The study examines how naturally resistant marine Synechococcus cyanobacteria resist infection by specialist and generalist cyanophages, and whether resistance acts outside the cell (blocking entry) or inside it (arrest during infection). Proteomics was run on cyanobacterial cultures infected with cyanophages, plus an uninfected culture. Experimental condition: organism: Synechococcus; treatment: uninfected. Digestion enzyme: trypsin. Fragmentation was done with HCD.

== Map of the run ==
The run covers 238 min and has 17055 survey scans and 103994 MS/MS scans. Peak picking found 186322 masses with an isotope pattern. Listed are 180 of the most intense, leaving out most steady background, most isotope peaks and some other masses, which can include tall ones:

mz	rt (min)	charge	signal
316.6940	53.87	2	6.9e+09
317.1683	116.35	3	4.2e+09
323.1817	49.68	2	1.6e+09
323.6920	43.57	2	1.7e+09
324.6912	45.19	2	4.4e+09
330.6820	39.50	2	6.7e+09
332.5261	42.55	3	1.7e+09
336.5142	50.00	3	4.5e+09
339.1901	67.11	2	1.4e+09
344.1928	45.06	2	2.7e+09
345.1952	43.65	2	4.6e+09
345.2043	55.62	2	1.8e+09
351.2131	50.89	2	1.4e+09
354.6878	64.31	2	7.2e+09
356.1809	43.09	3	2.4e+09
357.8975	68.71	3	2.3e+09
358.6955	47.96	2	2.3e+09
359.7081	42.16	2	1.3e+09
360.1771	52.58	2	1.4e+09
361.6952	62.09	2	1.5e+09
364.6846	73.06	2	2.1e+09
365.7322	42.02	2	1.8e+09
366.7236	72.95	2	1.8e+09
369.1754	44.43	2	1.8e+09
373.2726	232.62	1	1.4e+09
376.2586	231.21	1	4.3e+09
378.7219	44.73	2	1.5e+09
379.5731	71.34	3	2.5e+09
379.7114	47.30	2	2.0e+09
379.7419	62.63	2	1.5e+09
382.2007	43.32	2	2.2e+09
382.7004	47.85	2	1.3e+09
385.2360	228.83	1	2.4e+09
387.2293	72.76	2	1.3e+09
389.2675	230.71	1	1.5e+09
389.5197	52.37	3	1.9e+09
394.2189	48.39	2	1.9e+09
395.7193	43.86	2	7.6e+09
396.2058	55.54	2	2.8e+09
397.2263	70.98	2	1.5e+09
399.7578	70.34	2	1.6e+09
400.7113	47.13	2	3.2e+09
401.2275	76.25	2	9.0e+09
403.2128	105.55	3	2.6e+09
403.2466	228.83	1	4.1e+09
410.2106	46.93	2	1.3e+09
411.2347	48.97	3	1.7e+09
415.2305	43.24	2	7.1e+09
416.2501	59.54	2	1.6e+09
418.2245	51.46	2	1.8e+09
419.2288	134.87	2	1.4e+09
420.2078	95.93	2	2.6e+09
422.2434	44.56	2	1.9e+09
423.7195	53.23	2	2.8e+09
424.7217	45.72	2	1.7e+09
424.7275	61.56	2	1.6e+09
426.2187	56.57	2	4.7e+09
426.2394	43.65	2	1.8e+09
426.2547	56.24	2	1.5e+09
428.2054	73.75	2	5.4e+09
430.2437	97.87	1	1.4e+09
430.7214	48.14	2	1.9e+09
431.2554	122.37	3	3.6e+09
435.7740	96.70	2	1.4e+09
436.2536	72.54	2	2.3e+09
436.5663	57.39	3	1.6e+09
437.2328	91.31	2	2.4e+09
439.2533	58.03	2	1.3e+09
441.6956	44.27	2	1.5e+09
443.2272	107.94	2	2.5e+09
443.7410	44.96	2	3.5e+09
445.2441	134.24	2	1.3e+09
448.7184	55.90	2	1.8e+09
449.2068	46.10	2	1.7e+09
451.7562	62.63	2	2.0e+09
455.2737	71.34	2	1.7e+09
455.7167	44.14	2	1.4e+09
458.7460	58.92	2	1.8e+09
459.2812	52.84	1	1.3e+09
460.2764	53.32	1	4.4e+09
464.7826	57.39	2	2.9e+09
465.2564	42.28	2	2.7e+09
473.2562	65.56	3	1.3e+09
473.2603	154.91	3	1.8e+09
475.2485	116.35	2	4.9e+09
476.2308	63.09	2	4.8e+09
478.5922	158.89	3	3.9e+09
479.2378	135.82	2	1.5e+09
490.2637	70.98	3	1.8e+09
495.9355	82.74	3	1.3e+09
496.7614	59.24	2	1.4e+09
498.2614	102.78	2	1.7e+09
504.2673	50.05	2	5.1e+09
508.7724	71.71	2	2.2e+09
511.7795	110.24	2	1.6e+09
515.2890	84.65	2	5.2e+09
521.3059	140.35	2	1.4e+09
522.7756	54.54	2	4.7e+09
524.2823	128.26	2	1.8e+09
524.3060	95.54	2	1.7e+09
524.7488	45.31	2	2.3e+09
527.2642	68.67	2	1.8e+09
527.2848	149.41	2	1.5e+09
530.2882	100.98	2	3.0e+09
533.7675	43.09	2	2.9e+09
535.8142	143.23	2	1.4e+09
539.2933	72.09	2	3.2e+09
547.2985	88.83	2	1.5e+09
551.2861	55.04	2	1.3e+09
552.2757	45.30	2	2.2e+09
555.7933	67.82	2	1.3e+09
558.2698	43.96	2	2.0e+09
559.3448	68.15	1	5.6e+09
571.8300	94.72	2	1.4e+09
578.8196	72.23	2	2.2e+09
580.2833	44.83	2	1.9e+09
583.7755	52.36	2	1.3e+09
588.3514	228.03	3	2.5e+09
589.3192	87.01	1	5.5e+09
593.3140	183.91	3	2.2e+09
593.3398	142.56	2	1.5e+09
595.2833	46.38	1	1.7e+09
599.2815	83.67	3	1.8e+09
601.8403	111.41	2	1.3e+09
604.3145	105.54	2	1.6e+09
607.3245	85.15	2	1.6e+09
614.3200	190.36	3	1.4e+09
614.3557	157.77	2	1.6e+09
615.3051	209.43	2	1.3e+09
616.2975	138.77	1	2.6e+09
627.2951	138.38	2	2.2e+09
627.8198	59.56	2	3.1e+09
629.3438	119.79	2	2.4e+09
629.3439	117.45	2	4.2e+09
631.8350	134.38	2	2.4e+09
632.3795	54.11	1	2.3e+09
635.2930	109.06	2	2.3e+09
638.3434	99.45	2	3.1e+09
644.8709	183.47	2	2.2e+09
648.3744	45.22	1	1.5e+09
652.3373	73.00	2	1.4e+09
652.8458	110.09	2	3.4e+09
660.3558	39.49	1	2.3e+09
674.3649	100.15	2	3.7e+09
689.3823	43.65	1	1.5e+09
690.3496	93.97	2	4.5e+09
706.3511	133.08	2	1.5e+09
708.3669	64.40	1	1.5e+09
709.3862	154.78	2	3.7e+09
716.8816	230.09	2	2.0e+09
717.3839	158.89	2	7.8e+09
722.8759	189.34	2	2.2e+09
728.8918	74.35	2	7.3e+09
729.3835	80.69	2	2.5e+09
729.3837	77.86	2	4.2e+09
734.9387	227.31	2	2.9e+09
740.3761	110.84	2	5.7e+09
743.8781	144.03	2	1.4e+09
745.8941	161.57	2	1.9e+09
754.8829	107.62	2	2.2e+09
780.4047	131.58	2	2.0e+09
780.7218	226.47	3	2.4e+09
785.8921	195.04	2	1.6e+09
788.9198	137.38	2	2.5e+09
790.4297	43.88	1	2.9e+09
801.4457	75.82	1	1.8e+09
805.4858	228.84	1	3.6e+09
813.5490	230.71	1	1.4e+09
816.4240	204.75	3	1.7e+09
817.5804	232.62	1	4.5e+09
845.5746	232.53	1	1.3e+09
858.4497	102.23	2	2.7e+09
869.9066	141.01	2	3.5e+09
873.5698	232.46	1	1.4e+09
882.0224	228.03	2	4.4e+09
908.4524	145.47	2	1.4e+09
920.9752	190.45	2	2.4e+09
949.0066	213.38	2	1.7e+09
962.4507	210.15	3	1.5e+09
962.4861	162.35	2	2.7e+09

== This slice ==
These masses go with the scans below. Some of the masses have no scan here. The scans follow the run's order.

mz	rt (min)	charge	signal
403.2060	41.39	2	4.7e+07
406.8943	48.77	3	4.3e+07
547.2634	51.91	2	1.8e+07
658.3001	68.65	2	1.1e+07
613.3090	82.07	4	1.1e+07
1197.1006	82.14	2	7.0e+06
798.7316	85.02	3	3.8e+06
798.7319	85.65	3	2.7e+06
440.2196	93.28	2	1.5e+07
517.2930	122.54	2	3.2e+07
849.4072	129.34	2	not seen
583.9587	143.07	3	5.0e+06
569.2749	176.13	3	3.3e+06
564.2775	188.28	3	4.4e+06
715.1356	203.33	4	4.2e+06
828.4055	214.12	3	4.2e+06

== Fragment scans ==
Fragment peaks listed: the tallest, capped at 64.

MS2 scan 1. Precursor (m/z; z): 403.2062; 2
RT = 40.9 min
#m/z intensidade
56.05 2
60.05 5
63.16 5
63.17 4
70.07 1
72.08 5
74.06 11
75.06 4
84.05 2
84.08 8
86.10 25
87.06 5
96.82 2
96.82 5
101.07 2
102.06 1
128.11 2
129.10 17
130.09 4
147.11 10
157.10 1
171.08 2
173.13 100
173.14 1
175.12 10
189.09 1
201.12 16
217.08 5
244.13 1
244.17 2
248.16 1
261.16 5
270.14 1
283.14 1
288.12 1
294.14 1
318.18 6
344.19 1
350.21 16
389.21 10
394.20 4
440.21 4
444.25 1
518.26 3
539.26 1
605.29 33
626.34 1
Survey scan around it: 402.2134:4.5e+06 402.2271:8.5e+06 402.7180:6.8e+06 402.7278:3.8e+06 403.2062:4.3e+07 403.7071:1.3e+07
Proposed sequence: SLSEAGNK
Confidence: 99%
Alternatives: none in contention
Fragment assignments: {"a_1": 60.05, "E-H2O immonium": 84.05, "K-NH3 immonium": 84.08, "L/I immonium": 86.10, "N immonium": 87.06, "E immonium": 102.06, "y_1-H2O": 129.10, "y_1-NH3": 130.09, "y_1": 147.11, "a_2": 173.13, "int(SE-CO)": 189.09, "b_2": 201.12, "int(SE)": 217.08, "y_2-NH3": 244.13, "y_2": 261.16, "b_3-H2O": 270.14, "int(SEA)": 288.12, "y_6-H2O^2+": 294.14, "y_3": 318.18, "y_4": 389.21, "parent-H2O^2+": 394.20, "y_5": 518.26, "y_6": 605.29}

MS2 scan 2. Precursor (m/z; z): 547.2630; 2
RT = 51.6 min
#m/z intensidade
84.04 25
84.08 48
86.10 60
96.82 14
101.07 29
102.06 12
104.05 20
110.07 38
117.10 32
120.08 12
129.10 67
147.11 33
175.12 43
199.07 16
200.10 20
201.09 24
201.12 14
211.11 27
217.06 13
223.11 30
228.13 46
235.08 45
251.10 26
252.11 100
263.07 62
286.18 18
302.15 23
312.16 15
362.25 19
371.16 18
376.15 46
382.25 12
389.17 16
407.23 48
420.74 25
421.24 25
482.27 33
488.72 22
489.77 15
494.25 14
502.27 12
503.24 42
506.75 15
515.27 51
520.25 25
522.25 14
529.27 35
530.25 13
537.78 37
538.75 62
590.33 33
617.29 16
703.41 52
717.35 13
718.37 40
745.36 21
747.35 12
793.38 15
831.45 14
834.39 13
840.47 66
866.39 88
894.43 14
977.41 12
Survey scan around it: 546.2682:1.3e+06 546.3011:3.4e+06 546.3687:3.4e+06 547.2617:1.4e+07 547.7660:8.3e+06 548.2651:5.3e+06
Proposed sequence: VQGTGEDPYK
Confidence: 90%
Alternatives: none in contention
Fragment assignments: {"E-H2O immonium": 84.04, "K-NH3 immonium": 84.08, "Q immonium": 101.07, "E immonium": 102.06, "y_1-H2O": 129.10, "y_1": 147.11, "b_2-NH3": 211.11, "b_2": 228.13, "y_3": 407.23, "y_9-H2O^2+": 488.72, "y_4": 522.25, "parent-NH3^2+": 538.75, "y_8": 866.39, "y_9-NH3": 977.41}

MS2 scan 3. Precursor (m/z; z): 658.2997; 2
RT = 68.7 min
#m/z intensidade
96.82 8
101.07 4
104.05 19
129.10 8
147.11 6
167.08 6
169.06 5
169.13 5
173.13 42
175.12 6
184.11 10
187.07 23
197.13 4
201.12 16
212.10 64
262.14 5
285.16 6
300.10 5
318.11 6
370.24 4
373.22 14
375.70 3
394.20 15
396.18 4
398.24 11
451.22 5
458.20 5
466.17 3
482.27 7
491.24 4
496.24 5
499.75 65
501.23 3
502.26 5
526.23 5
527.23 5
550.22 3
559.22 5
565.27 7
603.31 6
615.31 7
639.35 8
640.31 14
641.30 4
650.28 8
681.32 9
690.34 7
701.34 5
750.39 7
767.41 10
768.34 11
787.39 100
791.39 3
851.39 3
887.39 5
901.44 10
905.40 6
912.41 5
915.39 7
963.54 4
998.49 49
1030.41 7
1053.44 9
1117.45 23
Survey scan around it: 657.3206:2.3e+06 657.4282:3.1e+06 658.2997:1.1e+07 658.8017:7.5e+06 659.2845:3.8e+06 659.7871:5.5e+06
Proposed sequence: EGMPNPSTEPTR
Confidence: 99%
Alternatives: none in contention
Fragment assignments: {"M immonium": 104.05, "b_2-H2O": 169.06, "y_1": 175.12, "int(PN-CO)": 184.11, "b_2": 187.07, "int(PN)": 212.10, "b_3-H2O": 300.10, "b_3": 318.11, "y_3": 373.22, "y_7^2+": 394.20, "y_8^2+": 451.22, "y_9-NH3^2+": 491.24, "y_9^2+": 499.75, "y_4": 502.26, "y_10^2+": 565.27, "y_5": 603.31, "y_6": 690.34, "y_7": 787.39, "y_8": 901.44, "y_9": 998.49}
Likely co-fragmented peptide: SLSDM(+15.99)SGQSFDK [z=2] - y_1 147.11, b_2 201.12, y_2 262.14, y_4 496.24, b_5 550.22, y_6 681.32, y_8 915.39, y_9 1030.41, y_10 1117.45

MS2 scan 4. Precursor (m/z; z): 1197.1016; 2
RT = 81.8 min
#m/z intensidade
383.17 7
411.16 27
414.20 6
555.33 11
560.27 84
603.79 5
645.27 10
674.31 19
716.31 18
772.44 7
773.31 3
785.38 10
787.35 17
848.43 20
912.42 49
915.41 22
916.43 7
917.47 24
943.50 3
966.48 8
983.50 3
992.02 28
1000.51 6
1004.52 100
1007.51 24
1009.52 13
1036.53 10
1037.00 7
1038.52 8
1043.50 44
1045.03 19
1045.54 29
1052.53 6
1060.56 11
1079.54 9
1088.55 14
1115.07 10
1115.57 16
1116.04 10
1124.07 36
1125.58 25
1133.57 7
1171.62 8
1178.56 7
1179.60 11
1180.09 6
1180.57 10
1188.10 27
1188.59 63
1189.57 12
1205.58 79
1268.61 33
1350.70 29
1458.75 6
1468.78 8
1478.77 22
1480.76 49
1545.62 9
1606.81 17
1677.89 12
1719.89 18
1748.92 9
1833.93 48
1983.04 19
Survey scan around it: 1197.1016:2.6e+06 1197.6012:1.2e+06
Proposed sequence: GSEHPHAAQKPQPLQLNPSASAQ
Confidence: 99%
Alternatives: none in contention
Fragment assignments: {"a_4": 383.17, "b_4": 411.16, "int(PSASA)": 414.20, "y_6": 560.27, "b_6": 645.27, "y_7": 674.31, "b_7": 716.31, "b_8": 787.35, "b_9": 915.41, "b_17^2+": 917.47, "y_18^2+": 943.50, "y_19-NH3^2+": 983.50, "y_19^2+": 992.02, "b_19-H2O^2+": 1000.51, "b_19^2+": 1009.52, "b_20-NH3^2+": 1036.53, "b_10": 1043.50, "b_20^2+": 1045.03, "b_20^2+ iso1": 1045.54, "y_20^2+": 1060.56, "b_21-H2O^2+": 1079.54, "b_21^2+": 1088.55, "b_22-H2O^2+": 1115.07, "b_22-H2O^2+ iso1": 1115.57, "b_22^2+": 1124.07, "y_11": 1125.58, "parent-H2O^2+": 1188.10, "parent-NH3^2+": 1188.59, "b_12": 1268.61, "y_13": 1350.70, "b_15": 1606.81, "y_16": 1677.89, "b_16": 1719.89, "y_17": 1748.92, "b_17": 1833.93, "y_19": 1983.04}

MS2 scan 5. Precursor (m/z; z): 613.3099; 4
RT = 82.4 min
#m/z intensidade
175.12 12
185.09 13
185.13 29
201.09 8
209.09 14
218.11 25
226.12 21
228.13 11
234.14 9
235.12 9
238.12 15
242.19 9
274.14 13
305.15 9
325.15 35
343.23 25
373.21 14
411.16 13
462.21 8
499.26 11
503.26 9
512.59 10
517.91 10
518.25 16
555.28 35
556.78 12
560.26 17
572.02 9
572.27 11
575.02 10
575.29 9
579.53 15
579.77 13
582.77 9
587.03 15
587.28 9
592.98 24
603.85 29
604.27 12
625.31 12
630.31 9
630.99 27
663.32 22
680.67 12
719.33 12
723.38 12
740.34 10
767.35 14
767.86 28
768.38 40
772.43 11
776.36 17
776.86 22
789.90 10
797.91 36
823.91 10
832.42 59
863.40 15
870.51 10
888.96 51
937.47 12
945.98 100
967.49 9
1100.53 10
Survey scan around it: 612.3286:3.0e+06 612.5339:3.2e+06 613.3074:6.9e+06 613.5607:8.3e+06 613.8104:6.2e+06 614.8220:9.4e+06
Proposed sequence: GSEHPH(+57.02)AAQKPQPLQLNPSASAQ
Confidence: 20%
Alternatives: GSEHPHAAQK(+57.02)PQPLQLNPSASAQ, 15%; none of these, 65%
Too few site-determining ions to place the modification firmly.
Fragment assignments (top candidate): {"int(PS)": 185.09, "y_2-NH3": 201.09, "y_2": 218.11, "int(PQ)": 226.12, "int(LN)": 228.13, "int(HP)": 235.12, "y_3": 305.15, "b_4": 411.16, "b_14^3+": 512.59, "b_15^3+": 555.28, "y_6": 560.26, "b_16^3+": 592.98, "b_17^3+": 630.99, "b_12^2+": 663.32, "b_14^2+": 768.38, "b_15-NH3^2+": 823.91, "b_15^2+": 832.42, "b_16^2+": 888.96, "b_17-NH3^2+": 937.47, "b_17^2+": 945.98, "b_10": 1100.53}

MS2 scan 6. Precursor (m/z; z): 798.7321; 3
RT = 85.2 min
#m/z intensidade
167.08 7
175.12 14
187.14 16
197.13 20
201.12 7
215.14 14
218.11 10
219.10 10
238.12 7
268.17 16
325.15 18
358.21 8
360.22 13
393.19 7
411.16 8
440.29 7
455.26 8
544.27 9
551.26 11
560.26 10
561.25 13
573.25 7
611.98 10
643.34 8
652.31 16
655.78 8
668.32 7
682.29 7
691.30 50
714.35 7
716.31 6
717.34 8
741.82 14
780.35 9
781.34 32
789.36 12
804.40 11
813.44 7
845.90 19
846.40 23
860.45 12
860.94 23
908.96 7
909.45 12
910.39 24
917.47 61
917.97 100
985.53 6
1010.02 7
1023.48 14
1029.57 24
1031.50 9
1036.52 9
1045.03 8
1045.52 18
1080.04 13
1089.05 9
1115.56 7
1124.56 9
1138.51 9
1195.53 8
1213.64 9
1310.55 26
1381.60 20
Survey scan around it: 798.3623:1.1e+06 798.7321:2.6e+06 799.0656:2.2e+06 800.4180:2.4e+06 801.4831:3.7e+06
Proposed sequence: GSEHPHAAQKPQ(+0.98)PLQLNPSASAQ
Confidence: 30%
Alternatives: GSEHPHAAQKPQPLQ(+0.98)LNPSASAQ, 25%; GSEHPHAAQ(+0.98)KPQPLQLNPSASAQ, 25%; none of these, 20%
Too few site-determining ions to place the modification firmly.
Fragment assignments (top candidate): {"y_2": 218.11, "b_4": 411.16, "y_6": 560.26, "b_7": 716.31, "b_15^2+": 804.40, "b_16^2+": 860.94, "b_17-H2O^2+": 908.96, "b_17-NH3^2+": 909.45, "b_17^2+": 917.97, "b_19^2+": 1010.02, "b_20-H2O^2+": 1036.52, "b_20^2+": 1045.52, "b_21-H2O^2+": 1080.04, "b_21^2+": 1089.05, "b_22-H2O^2+": 1115.56, "b_22^2+": 1124.56}

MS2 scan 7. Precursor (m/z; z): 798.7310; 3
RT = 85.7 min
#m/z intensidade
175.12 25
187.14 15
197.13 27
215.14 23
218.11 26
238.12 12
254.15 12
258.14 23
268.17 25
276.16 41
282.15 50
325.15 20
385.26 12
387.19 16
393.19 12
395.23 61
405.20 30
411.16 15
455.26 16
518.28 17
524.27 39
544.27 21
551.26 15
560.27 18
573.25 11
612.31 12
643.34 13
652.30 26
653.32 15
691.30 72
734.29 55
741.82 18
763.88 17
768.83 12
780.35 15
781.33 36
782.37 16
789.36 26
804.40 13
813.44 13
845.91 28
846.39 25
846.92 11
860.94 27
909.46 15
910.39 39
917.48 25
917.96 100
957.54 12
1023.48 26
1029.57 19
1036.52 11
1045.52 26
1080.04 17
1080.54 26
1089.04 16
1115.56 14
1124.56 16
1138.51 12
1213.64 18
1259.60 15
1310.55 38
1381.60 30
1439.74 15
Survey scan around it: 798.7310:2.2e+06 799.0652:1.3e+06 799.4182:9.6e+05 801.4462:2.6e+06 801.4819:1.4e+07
Proposed sequence: GSEHPHAAQKPQ(+0.98)PLQLNPSASAQ
Confidence: 30%
Alternatives: GSEHPHAAQ(+0.98)KPQPLQLNPSASAQ, 25%; GSEHPHAAQKPQPLQ(+0.98)LNPSASAQ, 25%; none of these, 20%
Too few site-determining ions to place the modification firmly.
Fragment assignments (top candidate): {"y_2": 218.11, "b_4": 411.16, "y_6": 560.27, "b_15^2+": 804.40, "b_16^2+": 860.94, "b_17^2+": 917.96, "b_20-H2O^2+": 1036.52, "b_20^2+": 1045.52, "b_21-H2O^2+": 1080.04, "b_21-NH3^2+": 1080.54, "b_21^2+": 1089.04, "b_22-H2O^2+": 1115.56, "b_22^2+": 1124.56}

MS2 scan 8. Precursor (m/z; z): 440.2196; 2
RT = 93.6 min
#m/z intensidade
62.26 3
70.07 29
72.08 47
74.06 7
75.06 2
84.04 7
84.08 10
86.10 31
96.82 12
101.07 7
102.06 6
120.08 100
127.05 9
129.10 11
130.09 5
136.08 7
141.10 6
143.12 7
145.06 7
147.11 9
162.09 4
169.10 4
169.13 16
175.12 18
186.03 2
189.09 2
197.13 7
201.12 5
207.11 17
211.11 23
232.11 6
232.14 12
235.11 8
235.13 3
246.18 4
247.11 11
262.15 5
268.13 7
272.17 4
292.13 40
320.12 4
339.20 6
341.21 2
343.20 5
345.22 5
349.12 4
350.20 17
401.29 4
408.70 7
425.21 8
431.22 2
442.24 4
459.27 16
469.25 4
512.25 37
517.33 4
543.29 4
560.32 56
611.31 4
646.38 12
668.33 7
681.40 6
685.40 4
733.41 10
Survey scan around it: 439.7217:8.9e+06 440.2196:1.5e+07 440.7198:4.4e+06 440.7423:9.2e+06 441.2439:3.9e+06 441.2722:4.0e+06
Proposed sequence: unknown

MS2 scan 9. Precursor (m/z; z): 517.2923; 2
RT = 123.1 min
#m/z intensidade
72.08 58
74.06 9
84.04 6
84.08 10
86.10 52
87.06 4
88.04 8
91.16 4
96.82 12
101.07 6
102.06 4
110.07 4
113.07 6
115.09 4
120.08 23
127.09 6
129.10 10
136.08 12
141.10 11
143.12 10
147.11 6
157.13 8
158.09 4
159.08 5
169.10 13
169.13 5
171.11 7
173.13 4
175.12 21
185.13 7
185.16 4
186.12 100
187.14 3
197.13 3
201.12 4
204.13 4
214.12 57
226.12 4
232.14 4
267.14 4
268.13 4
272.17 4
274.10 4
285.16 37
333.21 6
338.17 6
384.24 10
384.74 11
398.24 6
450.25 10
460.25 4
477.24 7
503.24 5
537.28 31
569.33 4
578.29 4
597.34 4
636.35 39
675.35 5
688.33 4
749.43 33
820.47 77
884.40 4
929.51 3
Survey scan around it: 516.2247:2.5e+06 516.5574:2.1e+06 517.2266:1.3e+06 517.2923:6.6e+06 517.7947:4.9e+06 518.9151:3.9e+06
Proposed sequence: NVALVSGAFR
Confidence: 99%
Alternatives: none in contention
Fragment assignments: {"V immonium": 72.08, "L/I immonium": 86.10, "a_1": 87.06, "F immonium": 120.08, "int(VA-CO)": 143.12, "int(AL-CO)": 157.13, "y_1-NH3": 158.09, "int(VA)": 171.11, "y_1": 175.12, "int(AL)": 185.13, "a_2": 186.12, "b_2": 214.12, "b_3-H2O": 267.14, "b_3-NH3": 268.13, "b_3": 285.16, "b_4": 398.24, "y_4": 450.25, "y_5": 537.28, "y_6": 636.35, "y_7": 749.43, "y_8": 820.47}

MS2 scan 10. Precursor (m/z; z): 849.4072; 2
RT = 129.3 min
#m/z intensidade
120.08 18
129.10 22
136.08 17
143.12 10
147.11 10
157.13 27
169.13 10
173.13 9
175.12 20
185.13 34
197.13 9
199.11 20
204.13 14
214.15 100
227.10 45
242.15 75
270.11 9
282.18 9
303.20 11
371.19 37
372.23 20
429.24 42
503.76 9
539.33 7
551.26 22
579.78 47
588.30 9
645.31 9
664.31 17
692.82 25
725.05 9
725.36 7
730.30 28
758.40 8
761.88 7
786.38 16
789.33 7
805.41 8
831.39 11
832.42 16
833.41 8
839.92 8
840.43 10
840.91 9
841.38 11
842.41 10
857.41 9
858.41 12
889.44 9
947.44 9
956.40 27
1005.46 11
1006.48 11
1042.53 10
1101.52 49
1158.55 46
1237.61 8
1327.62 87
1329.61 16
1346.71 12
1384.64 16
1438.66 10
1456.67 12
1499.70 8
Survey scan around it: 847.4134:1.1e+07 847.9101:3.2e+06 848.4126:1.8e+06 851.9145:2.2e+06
Proposed sequence: (+57.02)-ALEPEPGDMLTDPQK
Confidence: 65%
Alternatives: none of these, 35%
Fragment assignments: {"y_1-H2O": 129.10, "y_1": 147.11, "a_2": 214.15, "b_2": 242.15, "int(PGD)": 270.11, "b_3": 371.19, "y_3": 372.23, "y_10^2+": 551.26, "y_5": 588.30, "y_12^2+": 664.31, "y_7": 832.42, "y_8": 947.44, "y_10": 1101.52, "y_12": 1327.62, "y_13-H2O": 1438.66, "y_13": 1456.67}

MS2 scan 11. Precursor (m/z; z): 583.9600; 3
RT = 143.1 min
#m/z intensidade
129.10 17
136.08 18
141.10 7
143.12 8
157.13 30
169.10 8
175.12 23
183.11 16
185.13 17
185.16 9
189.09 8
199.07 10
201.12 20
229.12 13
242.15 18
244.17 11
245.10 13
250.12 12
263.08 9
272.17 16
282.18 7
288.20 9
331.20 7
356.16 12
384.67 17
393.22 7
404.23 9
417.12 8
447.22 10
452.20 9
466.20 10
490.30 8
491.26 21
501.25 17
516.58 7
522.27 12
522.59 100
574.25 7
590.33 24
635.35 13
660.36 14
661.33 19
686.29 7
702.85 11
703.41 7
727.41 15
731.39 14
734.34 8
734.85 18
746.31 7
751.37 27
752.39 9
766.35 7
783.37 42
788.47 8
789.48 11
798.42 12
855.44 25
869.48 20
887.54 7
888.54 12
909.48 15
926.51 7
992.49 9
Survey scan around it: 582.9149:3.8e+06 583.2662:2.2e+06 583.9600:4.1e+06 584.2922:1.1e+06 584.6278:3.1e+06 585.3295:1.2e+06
Proposed sequence: LAPM(+15.99)TVEHGYLEFAR
Confidence: 99%
Alternatives: none in contention
Fragment assignments: {"Y immonium": 136.08, "a_2": 157.13, "y_1": 175.12, "b_2": 185.13, "b_3": 282.18, "y_3": 393.22, "y_4": 522.27, "y_13^3+": 522.59, "y_5": 635.35, "y_11^2+": 661.33, "y_12-CH4SO^2+": 702.85, "y_12^2+": 734.85, "y_13-CH4SO^2+": 751.37, "y_13^2+": 783.37, "y_7": 855.44, "y_8": 992.49}

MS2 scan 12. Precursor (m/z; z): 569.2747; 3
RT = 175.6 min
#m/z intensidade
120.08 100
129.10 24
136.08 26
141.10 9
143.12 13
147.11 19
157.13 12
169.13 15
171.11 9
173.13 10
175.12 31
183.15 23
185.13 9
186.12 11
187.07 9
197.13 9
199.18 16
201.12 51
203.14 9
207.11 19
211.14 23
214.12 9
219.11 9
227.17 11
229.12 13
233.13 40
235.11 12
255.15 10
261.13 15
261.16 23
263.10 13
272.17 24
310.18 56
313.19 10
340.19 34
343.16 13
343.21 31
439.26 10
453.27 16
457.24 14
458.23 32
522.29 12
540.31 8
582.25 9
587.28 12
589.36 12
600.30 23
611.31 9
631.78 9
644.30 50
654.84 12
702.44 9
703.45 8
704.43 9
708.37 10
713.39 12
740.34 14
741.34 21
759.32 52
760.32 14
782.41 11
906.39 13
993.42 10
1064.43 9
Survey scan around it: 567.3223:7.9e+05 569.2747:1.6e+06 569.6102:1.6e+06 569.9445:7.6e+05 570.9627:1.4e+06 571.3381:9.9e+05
Proposed sequence: M(+15.99)IPLELSFDGEDAPR
Confidence: 99%
Alternatives: none in contention
Fragment assignments: {"F immonium": 120.08, "y_1": 175.12, "b_2-CH4SO": 197.13, "a_2": 233.13, "y_2-NH3": 255.15, "b_2": 261.13, "y_2": 272.17, "int(PLE)": 340.19, "y_3": 343.21, "int(IPLE)": 453.27, "y_4": 458.23, "y_5": 587.28, "b_5": 600.30, "y_6": 644.30, "b_6": 713.39, "y_7": 759.32, "b_7-H2O": 782.41, "y_8": 906.39, "y_9": 993.42}

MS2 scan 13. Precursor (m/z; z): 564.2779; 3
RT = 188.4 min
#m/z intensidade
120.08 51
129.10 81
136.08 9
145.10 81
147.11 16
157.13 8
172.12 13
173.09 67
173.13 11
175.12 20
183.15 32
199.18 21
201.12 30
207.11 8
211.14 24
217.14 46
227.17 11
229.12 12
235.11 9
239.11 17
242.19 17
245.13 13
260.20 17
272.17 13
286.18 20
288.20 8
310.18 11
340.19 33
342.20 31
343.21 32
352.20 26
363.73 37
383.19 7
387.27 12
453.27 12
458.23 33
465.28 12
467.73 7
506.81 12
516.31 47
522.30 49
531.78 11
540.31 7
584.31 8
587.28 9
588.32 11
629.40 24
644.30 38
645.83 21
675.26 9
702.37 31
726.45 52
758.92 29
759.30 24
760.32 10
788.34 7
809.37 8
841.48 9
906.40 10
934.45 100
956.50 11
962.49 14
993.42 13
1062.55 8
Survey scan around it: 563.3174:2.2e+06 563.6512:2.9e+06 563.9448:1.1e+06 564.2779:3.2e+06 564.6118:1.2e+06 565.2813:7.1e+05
Proposed sequence: MIPLELSFDGEDAPR picked at isotope +1
Confidence: 99%
Alternatives: none in contention
Fragment assignments: {"F immonium": 120.08, "y_1": 175.12, "a_2": 217.14, "b_2": 245.13, "y_2": 272.17, "y_3": 343.21, "y_4": 458.23, "b_5": 584.31, "y_5": 587.28, "y_6": 644.30, "y_8": 906.40, "y_9": 993.42}

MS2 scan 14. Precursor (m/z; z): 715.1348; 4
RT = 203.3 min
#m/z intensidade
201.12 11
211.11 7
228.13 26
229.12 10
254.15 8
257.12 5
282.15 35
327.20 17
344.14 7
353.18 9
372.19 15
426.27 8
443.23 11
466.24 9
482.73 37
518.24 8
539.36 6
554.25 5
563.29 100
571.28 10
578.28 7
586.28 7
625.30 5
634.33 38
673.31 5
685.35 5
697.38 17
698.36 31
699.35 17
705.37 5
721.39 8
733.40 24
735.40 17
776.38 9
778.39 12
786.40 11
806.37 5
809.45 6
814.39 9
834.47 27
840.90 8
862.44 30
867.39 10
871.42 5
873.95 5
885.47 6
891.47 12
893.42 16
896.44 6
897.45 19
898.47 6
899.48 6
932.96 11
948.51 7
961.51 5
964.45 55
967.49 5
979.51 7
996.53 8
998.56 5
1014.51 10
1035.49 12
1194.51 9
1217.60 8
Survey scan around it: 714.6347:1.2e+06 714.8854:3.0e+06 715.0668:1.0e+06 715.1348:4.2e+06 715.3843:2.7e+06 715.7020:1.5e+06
Proposed sequence: VQVVLNEDVLSLGKDGDLVEVAPGYAR picked at isotope +2
Confidence: 99%
Alternatives: none in contention
Fragment assignments: {"int(LS)": 201.12, "b_2-NH3": 211.11, "b_2": 228.13, "int(DL)": 229.12, "y_5^2+": 282.15, "b_3": 327.20, "int(EDV)": 344.14, "b_4": 426.27, "y_4": 466.24, "b_5": 539.36, "y_5": 563.29, "y_6": 634.33, "y_7": 733.40, "y_8": 862.44, "y_17^2+": 873.95, "b_17^2+": 891.47, "b_8": 897.45, "y_9": 961.51, "b_9-NH3": 979.51, "b_9": 996.53}

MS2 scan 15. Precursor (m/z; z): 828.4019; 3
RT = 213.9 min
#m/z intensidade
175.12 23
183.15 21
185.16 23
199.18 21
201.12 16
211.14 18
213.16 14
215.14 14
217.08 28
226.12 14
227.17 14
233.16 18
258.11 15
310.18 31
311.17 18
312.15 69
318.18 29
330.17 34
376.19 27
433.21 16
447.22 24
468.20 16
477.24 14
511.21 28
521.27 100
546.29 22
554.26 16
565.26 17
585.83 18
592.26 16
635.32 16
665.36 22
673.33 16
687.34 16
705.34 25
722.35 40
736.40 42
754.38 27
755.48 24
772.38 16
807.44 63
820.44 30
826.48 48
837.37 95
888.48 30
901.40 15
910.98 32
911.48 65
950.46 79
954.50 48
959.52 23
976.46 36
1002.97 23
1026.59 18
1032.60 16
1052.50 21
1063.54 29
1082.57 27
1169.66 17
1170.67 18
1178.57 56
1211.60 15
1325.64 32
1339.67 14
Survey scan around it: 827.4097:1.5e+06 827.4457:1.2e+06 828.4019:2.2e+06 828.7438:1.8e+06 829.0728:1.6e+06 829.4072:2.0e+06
Proposed sequence: LVDAFSDLDPAGAEQFAANAAVYK
Confidence: 90%
Alternatives: none in contention
Fragment assignments: {"a_2": 185.16, "b_2": 213.16, "int(PAG)": 226.12, "int(GAE)": 258.11, "y_2": 310.18, "int(VDAF)": 433.21, "b_5": 546.29, "int(PAGAEQ)": 554.26, "y_6": 665.36, "y_7": 736.40, "y_15^2+": 754.38, "y_8": 807.44, "y_9": 954.50, "b_9": 976.46, "y_10": 1082.57, "y_11": 1211.60, "y_13": 1339.67}

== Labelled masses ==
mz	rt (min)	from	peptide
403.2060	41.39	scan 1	SLSEAGNK
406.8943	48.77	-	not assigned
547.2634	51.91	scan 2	VQGTGEDPYK
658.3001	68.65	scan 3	EGMPNPSTEPTR
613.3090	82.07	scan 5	GSEHPH(+57.02)AAQKPQPLQLNPSASAQ (only a guess)
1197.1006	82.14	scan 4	GSEHPHAAQKPQPLQLNPSASAQ
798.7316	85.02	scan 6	GSEHPHAAQKPQ(+0.98)PLQLNPSASAQ (only a guess)
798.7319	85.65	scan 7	GSEHPHAAQKPQ(+0.98)PLQLNPSASAQ (site uncertain)
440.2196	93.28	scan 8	not assigned
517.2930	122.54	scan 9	NVALVSGAFR
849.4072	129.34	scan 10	(+57.02)-ALEPEPGDMLTDPQK (uncertain)
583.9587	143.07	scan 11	LAPM(+15.99)TVEHGYLEFAR
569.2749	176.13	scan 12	M(+15.99)IPLELSFDGEDAPR
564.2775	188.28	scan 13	MIPLELSFDGEDAPR picked at isotope +1
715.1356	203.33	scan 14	VQVVLNEDVLSLGKDGDLVEVAPGYAR picked at isotope +2
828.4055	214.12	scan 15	LVDAFSDLDPAGAEQFAANAAVYK